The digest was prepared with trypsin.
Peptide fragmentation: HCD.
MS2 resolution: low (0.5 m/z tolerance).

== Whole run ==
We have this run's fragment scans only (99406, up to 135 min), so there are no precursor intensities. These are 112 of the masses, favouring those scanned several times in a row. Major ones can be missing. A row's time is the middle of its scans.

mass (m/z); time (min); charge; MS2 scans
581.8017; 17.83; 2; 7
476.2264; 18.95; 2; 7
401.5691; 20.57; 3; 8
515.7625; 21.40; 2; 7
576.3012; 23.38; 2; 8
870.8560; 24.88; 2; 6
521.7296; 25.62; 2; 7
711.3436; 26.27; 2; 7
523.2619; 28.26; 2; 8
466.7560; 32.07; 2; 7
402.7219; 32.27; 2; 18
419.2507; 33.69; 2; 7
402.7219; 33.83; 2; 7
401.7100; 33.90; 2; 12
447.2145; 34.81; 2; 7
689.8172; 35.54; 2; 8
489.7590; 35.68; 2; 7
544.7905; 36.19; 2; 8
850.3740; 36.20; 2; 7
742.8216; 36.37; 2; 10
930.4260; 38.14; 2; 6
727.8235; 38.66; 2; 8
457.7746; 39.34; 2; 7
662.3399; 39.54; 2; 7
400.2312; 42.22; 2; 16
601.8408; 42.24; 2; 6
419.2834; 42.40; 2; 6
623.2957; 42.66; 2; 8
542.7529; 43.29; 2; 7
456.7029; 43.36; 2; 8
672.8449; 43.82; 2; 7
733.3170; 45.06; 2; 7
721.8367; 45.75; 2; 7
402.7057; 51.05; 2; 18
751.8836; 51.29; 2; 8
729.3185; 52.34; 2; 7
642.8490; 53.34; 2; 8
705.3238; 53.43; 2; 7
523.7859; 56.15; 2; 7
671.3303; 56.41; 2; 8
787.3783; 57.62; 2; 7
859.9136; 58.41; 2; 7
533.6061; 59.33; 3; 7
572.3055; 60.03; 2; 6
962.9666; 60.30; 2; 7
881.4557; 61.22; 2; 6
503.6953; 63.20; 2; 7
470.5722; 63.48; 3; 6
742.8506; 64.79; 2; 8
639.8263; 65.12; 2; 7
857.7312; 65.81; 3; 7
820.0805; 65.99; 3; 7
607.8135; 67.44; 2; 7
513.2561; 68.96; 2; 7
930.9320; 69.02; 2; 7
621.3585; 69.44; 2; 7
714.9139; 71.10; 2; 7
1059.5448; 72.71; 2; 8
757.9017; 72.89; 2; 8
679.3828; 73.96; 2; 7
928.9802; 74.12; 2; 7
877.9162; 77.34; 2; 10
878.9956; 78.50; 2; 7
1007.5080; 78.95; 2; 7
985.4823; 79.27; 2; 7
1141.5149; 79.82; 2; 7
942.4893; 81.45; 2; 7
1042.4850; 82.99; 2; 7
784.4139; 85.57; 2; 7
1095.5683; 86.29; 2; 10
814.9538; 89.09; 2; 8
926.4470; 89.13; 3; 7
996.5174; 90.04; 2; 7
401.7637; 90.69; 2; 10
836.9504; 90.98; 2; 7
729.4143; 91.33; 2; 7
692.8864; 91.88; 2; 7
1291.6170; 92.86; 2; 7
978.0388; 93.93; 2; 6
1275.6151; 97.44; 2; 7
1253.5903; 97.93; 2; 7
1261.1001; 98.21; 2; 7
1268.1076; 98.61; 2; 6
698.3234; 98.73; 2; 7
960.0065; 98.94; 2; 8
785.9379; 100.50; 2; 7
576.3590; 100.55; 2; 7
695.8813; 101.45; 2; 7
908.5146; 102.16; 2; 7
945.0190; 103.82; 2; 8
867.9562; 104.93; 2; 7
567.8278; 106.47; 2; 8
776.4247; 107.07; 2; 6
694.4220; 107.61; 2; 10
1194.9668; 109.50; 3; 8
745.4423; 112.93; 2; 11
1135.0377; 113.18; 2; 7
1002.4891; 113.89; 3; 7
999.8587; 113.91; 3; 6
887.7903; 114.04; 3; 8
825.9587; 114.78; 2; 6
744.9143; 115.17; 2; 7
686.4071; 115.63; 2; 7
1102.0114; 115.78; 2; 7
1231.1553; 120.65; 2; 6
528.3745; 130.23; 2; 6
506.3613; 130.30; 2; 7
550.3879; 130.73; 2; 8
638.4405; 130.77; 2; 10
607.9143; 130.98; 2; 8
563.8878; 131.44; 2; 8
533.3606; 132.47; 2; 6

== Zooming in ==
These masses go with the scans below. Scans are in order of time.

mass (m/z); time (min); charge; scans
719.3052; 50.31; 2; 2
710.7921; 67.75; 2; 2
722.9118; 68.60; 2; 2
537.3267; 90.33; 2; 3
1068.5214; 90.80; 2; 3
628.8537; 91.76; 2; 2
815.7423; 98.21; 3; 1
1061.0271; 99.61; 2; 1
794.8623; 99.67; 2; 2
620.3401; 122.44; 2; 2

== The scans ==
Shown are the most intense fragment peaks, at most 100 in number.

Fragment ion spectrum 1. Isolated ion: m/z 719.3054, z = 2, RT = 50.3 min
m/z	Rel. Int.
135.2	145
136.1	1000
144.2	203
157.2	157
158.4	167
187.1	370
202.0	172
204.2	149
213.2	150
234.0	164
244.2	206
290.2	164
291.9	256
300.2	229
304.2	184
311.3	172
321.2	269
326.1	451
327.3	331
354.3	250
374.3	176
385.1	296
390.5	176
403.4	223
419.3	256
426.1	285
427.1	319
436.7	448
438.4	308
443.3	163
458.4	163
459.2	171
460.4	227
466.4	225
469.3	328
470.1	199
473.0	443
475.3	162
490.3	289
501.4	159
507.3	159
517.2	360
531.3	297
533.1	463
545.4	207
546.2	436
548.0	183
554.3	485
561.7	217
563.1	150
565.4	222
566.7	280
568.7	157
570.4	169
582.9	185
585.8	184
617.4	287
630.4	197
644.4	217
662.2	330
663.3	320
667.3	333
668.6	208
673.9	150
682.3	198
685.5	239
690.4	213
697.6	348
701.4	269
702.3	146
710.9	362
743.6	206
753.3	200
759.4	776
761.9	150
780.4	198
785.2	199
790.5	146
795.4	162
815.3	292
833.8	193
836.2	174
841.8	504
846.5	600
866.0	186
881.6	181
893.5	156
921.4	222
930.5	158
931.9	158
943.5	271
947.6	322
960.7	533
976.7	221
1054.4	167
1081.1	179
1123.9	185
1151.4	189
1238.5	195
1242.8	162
What each peak is: 136.1 (immonium Y), 157.2 (y1-H2O+), 290.2 (y2+), 459.2 (y3-NH3+), 460.4 (b4-H2O+), 533.1 (y4+), 644.4 (y5-H2O+), 662.2 (y5+), 759.4 (y6+), 846.5 (y7+), 943.5 (y8-NH3+), 960.7 (y8+), 1238.5 (y10+)
Candidates, best first:
#1 QADYNSPEGWDR | 0.99

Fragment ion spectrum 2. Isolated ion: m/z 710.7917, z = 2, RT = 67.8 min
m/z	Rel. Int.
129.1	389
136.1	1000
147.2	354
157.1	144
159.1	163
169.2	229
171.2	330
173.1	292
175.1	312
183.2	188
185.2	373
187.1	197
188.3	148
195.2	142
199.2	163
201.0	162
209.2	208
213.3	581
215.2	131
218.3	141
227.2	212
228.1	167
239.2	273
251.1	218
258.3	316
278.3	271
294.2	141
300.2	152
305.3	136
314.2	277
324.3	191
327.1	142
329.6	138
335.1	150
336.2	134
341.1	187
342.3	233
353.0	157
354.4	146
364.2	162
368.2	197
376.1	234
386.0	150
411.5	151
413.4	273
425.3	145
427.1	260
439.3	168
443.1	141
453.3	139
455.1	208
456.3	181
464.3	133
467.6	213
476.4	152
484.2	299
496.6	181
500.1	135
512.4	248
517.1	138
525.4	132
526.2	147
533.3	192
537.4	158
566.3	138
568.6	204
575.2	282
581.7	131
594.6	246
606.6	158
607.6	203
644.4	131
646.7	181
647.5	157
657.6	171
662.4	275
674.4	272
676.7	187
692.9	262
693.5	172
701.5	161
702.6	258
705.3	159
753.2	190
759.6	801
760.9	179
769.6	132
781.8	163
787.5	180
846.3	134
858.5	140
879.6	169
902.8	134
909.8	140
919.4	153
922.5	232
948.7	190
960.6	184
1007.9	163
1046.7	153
Relative to scan 1, this peptide measures about 17.03 Da lighter. Recurring here: that scan's y4+, y6+, y7+ and y8+.
What each peak is: 136.1 (immonium Y), 159.1 (immonium W), 175.1 (y1+), 183.2 (b2+), 476.4 (y3+), 533.3 (y4+), 575.2 (b5+), 644.4 (b6-H2O+ or y5-H2O+), 662.4 (y5+ or b6+), 759.6 (y6+), 846.3 (y7+), 960.6 (y8+)
Candidates, best first:
#1 (pyro)-QADYNSPEGWDR | 0.99

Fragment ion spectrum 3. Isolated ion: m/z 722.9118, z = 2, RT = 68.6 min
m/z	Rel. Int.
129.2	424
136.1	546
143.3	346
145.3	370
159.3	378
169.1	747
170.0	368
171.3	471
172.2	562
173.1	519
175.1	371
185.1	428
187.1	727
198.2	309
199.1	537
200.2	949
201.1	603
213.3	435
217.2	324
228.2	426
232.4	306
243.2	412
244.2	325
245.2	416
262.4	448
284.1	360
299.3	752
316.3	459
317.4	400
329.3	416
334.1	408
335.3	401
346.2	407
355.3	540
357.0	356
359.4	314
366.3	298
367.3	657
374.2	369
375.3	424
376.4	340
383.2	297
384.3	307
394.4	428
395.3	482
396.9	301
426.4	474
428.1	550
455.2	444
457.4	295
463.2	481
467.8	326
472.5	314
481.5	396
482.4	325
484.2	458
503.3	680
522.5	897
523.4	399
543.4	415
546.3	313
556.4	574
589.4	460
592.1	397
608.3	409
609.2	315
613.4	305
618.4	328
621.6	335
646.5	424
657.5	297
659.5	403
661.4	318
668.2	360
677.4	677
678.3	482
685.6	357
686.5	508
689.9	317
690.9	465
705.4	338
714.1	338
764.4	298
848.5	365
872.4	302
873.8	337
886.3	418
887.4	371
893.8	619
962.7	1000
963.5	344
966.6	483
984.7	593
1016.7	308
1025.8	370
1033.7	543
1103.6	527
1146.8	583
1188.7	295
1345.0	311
What each peak is: 136.1 (immonium Y), 172.2 (a2+), 200.2 (b2+), 299.3 (b3+), 374.2 (y3+), 394.4 (b4-H2O+), 589.4 (y5+), 714.1 (p-H2O++), 962.7 (y8+), 963.5 (y8+ isotope), 984.7 (b9+), 1033.7 (y9+), 1146.8 (y10+)
Candidates, best first:
#1 QAVIAPYLQSVQK | 0.90

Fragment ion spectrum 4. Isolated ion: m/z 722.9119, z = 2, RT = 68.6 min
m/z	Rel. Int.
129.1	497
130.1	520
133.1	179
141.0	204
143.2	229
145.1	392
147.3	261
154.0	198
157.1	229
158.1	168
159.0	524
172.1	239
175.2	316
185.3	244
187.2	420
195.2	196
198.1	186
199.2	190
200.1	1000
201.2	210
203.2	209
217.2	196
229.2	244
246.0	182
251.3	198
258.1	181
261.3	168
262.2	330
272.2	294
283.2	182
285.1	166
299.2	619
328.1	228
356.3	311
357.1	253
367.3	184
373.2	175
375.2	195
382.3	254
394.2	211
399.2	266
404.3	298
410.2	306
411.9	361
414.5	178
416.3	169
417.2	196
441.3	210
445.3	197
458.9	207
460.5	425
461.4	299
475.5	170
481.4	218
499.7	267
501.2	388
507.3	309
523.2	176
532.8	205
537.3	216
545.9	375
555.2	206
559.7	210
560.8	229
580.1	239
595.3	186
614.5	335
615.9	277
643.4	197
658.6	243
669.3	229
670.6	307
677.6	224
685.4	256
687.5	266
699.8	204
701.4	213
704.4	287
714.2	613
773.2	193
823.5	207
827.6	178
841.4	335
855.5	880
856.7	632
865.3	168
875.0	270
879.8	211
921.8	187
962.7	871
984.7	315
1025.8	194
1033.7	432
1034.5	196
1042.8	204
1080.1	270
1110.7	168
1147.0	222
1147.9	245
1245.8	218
The same precursor as scan 3 and at about the same time. The peaks in common include that scan's b2+, b3+, b9+, y8+, y9+ and y10+.
What each peak is: 129.1 (y1-H2O+), 147.3 (y1+), 172.1 (a2+), 200.1 (b2+), 299.2 (b3+), 356.3 (y3-H2O+), 714.2 (p-H2O++), 962.7 (y8+), 984.7 (b9+), 1033.7 (y9+), 1147.0 (y10+), 1245.8 (y11+)
Candidates, best first:
#1 QAVIAPYLQSVQK | 0.98

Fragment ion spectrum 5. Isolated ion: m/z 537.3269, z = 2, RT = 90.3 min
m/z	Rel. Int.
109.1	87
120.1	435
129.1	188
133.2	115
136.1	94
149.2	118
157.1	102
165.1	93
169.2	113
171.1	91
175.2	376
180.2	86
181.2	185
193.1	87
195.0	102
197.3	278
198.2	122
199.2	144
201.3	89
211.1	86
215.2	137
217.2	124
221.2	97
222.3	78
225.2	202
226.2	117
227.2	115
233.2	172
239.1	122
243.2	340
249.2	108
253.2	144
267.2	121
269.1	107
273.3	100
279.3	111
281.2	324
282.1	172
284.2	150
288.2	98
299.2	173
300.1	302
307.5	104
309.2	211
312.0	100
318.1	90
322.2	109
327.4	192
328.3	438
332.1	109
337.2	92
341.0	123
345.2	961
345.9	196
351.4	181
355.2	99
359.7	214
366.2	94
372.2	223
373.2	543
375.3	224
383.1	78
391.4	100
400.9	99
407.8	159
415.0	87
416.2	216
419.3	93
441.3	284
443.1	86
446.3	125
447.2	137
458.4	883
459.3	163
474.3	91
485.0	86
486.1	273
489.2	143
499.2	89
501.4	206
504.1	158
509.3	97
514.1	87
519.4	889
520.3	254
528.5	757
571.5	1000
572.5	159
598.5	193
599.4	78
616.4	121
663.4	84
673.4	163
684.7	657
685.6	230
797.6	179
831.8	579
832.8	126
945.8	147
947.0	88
What each peak is: 120.1 (immonium F), 175.2 (y1+), 215.2 (a2+), 225.2 (b2-H2O+), 243.2 (b2+), 328.3 (y3-NH3+), 345.2 (y3+), 372.2 (b3-H2O+), 373.2 (b3-NH3+), 441.3 (y4-NH3+), 458.4 (y4+), 459.3 (y4+ isotope), 528.5 (p-H2O++), 571.5 (y5+), 572.5 (y5+ isotope), 616.4 (b5+), 684.7 (y6+), 685.6 (y6+ isotope), 831.8 (y7+), 832.8 (y7+ isotope)
Candidates, best first:
#1 QNFILLGLR | 0.99

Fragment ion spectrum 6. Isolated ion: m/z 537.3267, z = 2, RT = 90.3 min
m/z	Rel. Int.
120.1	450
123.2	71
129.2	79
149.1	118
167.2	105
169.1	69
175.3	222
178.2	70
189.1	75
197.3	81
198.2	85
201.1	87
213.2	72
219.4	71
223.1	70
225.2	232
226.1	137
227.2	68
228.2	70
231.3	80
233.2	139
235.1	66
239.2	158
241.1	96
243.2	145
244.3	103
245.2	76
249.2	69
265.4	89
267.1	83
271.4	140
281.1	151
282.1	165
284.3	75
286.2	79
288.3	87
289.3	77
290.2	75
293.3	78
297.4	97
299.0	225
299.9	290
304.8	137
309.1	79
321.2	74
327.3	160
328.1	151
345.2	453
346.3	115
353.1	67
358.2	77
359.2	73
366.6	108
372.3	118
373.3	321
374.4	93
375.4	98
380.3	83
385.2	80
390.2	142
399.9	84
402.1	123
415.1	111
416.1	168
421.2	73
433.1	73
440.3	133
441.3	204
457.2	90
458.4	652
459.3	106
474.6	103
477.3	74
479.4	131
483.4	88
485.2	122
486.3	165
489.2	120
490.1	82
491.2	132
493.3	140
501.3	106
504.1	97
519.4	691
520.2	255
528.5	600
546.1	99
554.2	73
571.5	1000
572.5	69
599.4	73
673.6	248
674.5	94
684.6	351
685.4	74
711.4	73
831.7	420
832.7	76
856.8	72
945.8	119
Same precursor as scan 5 and at about the same time. The peaks in common include scan 5's b2+, y1+, y3+, y4+, y5+, y6+ and y7+.
What each peak is: 120.1 (immonium F), 175.3 (y1+), 225.2 (b2-H2O+), 243.2 (b2+), 288.3 (y2+), 327.3 (y3-H2O+), 345.2 (y3+), 372.3 (b3-H2O+), 373.3 (b3-NH3+), 374.4 (b3-NH3+ isotope), 390.2 (b3+), 458.4 (y4+), 459.3 (y4+ isotope), 486.3 (b4-NH3+), 528.5 (p-H2O++), 571.5 (y5+), 572.5 (y5+ isotope), 599.4 (b5-NH3+), 684.6 (y6+), 711.4 (b6-H2O+), 831.7 (y7+), 832.7 (y7+ isotope), 945.8 (y8+)
Candidates, best first:
#1 QNFILLGLR | 0.99

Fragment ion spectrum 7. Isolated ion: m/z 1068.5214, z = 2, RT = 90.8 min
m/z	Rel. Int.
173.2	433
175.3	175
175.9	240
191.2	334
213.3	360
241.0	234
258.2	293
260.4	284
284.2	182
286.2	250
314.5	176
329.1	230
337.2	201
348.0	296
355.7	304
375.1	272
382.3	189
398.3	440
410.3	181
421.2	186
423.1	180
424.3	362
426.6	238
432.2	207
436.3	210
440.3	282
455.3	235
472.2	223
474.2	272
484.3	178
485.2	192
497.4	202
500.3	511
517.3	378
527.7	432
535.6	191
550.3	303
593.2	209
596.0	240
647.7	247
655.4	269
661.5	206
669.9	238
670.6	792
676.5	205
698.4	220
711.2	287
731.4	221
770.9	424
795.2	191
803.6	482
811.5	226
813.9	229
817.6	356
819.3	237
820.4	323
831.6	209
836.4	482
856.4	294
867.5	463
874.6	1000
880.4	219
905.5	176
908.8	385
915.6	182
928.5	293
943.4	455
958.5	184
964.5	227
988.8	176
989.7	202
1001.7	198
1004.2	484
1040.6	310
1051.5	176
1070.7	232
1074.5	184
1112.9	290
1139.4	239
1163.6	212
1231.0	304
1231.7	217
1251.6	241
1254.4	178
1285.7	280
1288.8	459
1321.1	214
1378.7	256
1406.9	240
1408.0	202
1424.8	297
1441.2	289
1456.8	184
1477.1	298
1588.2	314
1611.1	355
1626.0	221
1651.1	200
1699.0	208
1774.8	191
What each peak is: 258.2 (a3+), 260.4 (y2+), 286.2 (b3+), 375.1 (y3+), 474.2 (y4+), 670.6 (y6+), 817.6 (y7+), 820.4 (a8+), 874.6 (y8+), 905.5 (b9+), 1231.7 (y11+), 1288.8 (y12+), 1651.1 (y15+)
Candidates, best first:
#1 GVEEAM(ox)QSGPM(ox)LGFPVVDIK | 0.90

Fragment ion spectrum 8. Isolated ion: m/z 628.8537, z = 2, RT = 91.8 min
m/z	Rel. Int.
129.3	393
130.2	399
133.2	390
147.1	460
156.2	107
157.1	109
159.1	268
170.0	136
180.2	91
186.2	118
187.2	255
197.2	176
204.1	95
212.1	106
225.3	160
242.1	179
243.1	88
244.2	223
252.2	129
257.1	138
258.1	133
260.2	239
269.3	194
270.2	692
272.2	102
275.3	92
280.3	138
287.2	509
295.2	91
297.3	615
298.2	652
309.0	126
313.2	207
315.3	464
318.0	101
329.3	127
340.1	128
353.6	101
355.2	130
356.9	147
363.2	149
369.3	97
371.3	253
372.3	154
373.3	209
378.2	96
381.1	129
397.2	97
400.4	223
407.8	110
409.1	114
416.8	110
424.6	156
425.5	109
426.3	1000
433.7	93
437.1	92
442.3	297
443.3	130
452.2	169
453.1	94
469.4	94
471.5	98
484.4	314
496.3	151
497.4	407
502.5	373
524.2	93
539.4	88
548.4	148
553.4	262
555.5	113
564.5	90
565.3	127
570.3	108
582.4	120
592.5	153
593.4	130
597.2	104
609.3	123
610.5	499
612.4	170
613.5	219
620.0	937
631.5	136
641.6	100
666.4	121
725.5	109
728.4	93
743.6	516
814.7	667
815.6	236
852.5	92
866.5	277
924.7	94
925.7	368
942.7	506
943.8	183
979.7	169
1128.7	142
What each peak is: 129.3 (y1-H2O+), 147.1 (y1+), 159.1 (immonium W), 260.2 (y2+), 287.2 (a2+), 297.3 (b2-H2O+), 298.2 (b2-NH3+), 315.3 (b2+), 373.3 (y3+), 426.3 (b3-NH3+), 496.3 (b4-H2O+), 497.4 (b4-NH3+), 502.5 (y4+), 609.3 (b5-H2O+), 620.0 (p-H2O++), 743.6 (y6+), 814.7 (y7+), 815.6 (y7+ isotope), 866.5 (b7-H2O+), 942.7 (y8+), 943.8 (y8+ isotope), 979.7 (b8-H2O+), 1128.7 (y9+)
Candidates, best first:
#1 QWQAIQELLK | 0.99

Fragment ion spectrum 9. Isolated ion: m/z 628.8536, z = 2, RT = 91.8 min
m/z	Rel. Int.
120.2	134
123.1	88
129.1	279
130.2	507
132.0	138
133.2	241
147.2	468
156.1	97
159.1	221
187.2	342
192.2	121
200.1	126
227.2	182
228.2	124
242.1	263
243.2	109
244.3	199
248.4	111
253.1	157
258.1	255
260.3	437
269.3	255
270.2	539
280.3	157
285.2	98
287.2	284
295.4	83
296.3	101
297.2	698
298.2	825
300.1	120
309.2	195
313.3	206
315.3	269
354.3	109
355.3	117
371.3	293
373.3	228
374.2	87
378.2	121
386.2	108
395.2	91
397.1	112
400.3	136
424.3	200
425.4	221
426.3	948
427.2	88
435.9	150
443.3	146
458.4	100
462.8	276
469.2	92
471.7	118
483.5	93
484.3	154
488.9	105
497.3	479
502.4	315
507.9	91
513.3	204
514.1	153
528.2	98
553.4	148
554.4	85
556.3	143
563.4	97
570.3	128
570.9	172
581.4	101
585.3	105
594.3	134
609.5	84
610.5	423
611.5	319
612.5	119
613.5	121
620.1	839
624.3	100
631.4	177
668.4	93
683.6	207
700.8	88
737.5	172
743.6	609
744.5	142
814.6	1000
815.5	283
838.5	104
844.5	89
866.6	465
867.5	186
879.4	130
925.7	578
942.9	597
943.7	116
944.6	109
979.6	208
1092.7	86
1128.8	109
Same precursor as scan 8 and at about the same time. Recurring here: that scan's y1+, y2+, y3+, y4+, y6+, y7+, y8+ and y9+.
What each peak is: 130.2 (y1-NH3+), 147.2 (y1+), 159.1 (immonium W), 260.3 (y2+), 287.2 (a2+), 297.2 (b2-H2O+), 298.2 (b2-NH3+), 315.3 (b2+), 355.3 (y3-H2O+), 373.3 (y3+), 425.4 (b3-H2O+), 426.3 (b3-NH3+), 427.2 (b3-NH3+ isotope), 443.3 (b3+), 497.3 (b4-NH3+), 502.4 (y4+), 613.5 (y5-NH3+), 620.1 (p-H2O++), 737.5 (b6-H2O+), 743.6 (y6+), 744.5 (y6+ isotope), 814.6 (y7+), 815.5 (y7+ isotope), 942.9 (y8+), 943.7 (y8+ isotope), 979.6 (b8-H2O+), 1128.8 (y9+)
Candidates, best first:
#1 QWQAIQELLK | 0.99

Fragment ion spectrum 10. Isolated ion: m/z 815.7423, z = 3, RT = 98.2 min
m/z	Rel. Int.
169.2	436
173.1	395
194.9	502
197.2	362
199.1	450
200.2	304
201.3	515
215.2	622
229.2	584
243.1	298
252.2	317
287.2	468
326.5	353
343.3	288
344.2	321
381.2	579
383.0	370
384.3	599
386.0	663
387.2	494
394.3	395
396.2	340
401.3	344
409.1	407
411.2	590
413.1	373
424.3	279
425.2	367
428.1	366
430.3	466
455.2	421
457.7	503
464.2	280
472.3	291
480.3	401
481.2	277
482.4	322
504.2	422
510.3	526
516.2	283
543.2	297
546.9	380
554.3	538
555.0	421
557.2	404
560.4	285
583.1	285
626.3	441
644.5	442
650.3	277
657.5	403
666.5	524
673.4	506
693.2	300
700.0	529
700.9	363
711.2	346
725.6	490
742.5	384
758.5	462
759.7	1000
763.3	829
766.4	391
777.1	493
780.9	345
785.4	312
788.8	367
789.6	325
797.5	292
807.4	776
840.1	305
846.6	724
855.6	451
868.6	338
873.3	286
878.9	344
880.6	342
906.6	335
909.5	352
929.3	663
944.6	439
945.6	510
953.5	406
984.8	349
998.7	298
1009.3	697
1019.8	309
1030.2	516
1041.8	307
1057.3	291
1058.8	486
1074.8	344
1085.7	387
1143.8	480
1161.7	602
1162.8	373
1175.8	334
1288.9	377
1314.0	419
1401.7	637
What each peak is: none
Candidates, best first: unidentified

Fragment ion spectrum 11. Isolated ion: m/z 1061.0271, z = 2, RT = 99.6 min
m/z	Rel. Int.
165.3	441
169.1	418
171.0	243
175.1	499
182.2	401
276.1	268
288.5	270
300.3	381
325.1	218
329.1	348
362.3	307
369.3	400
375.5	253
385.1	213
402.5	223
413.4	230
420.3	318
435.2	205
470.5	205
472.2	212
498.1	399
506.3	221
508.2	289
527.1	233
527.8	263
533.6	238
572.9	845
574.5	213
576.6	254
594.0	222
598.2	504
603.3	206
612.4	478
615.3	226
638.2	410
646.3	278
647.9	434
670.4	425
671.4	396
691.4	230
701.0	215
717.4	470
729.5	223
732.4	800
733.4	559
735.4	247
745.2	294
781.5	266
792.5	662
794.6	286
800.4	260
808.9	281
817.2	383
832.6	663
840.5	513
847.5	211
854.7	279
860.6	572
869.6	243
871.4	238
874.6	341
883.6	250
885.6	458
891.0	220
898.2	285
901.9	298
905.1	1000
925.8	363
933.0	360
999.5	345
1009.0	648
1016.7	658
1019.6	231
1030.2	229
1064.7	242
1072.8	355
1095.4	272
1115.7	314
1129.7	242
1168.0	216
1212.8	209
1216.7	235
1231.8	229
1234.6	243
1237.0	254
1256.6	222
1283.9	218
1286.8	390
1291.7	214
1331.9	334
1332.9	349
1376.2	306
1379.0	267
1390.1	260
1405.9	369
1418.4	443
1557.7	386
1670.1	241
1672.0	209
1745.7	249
What each peak is: none
Candidates, best first: none found

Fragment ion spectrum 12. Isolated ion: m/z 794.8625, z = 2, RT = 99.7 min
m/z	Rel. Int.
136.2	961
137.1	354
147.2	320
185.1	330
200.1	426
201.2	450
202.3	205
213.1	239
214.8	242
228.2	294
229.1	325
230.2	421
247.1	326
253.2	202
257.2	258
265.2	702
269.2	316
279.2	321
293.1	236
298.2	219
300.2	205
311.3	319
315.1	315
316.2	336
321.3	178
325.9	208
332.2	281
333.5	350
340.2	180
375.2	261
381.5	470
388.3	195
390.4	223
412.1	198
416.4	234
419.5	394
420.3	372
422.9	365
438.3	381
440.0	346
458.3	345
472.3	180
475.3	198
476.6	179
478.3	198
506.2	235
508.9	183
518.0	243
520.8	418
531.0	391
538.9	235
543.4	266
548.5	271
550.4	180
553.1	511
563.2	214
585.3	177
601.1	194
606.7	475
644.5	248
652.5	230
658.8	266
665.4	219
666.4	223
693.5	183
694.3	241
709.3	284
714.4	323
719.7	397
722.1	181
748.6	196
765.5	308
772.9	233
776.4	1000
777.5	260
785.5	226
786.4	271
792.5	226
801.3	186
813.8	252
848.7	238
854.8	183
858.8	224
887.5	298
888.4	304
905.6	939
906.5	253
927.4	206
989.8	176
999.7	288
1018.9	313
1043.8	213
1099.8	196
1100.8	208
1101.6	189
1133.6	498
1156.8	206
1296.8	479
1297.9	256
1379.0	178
What each peak is: 136.2 (immonium Y), 147.2 (y1+), 265.2 (a2+), 293.1 (b2+), 333.5 (y3+), 438.3 (b3-H2O+), 543.4 (a4+), 606.7 (y5+), 666.4 (b5-H2O+), 719.7 (y6+), 776.4 (y7+), 777.5 (y7+ isotope), 905.6 (y8+), 906.5 (y8+ isotope), 1018.9 (y9+), 1133.6 (y10+), 1296.8 (y11+), 1297.9 (y11+ isotope)
Candidates, best first:
#1 EYYDLEGLWSDAK | 0.99

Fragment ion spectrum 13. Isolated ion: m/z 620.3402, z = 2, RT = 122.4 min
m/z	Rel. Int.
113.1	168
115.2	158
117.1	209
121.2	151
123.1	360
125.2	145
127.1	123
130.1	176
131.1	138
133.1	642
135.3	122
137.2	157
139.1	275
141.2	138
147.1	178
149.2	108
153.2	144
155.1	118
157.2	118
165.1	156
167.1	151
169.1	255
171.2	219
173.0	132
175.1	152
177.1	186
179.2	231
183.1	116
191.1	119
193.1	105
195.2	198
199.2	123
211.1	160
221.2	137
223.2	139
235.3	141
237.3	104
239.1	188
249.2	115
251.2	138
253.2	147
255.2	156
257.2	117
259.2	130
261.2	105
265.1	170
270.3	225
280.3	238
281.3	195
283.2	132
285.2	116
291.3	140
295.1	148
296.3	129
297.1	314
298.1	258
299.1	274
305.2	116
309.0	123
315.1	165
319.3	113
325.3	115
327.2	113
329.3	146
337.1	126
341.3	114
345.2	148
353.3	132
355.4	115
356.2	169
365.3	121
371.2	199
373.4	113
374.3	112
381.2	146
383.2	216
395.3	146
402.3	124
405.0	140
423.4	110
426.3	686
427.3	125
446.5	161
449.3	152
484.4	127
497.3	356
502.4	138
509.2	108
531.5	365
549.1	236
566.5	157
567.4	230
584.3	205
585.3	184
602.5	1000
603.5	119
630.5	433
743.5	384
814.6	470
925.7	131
Relative to scan 9, the neutral mass is about 17.03 Da lighter. Recurring here: that scan's y1+, y3+, y4+, y6+ and y7+. Moved by the same mass: scan 9's b3+ to 426.3.
What each peak is: 130.1 (y1-NH3+), 147.1 (y1+), 270.3 (a2+), 373.4 (y3+), 426.3 (b3+), 427.3 (b3+ isotope), 484.4 (y4-H2O+), 497.3 (b4+), 502.4 (y4+), 630.5 (y5+), 743.5 (y6+), 814.6 (y7+)
Candidates, best first:
#1 (pyro)-QWQAIQELLK | 0.99

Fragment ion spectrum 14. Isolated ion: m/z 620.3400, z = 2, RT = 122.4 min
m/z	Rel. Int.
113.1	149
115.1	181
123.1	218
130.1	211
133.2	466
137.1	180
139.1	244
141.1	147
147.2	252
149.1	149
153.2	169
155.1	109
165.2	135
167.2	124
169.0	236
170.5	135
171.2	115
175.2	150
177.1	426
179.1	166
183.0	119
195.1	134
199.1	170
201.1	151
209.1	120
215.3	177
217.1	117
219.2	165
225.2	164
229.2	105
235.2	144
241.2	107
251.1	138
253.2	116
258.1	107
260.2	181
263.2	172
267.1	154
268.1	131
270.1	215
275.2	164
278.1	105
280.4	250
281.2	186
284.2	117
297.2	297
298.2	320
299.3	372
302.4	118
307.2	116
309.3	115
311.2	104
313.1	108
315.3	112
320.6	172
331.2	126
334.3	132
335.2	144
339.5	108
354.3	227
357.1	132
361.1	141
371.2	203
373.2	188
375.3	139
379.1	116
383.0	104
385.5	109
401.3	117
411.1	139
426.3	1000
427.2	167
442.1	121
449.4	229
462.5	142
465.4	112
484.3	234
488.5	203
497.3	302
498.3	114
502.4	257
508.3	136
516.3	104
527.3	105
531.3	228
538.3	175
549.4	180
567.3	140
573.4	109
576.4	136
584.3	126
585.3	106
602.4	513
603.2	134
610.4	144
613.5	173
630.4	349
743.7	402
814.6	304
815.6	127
Same precursor as scan 13 and at about the same time. The peaks in common include scan 13's b3+, b4+, y1+, y4+, y5+, y6+ and y7+.
What each peak is: 130.1 (y1-NH3+), 147.2 (y1+), 260.2 (y2+), 298.2 (b2+), 426.3 (b3+), 427.2 (b3+ isotope), 497.3 (b4+), 498.3 (b4+ isotope), 502.4 (y4+), 610.4 (b5+), 630.4 (y5+), 743.7 (y6+), 814.6 (y7+), 815.6 (y7+ isotope)
Candidates, best first:
#1 (pyro)-QWQAIQELLK | 0.99

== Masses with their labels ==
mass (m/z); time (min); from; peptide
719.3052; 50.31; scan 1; QADYNSPEGWDR
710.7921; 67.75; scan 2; (pyro)-QADYNSPEGWDR
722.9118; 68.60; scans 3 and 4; QAVIAPYLQSVQK
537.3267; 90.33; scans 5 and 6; QNFILLGLR
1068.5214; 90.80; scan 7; GVEEAM(ox)QSGPM(ox)LGFPVVDIK
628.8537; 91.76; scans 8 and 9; QWQAIQELLK
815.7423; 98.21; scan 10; unknown
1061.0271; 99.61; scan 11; unknown
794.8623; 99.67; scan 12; EYYDLEGLWSDAK
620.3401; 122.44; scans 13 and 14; (pyro)-QWQAIQELLK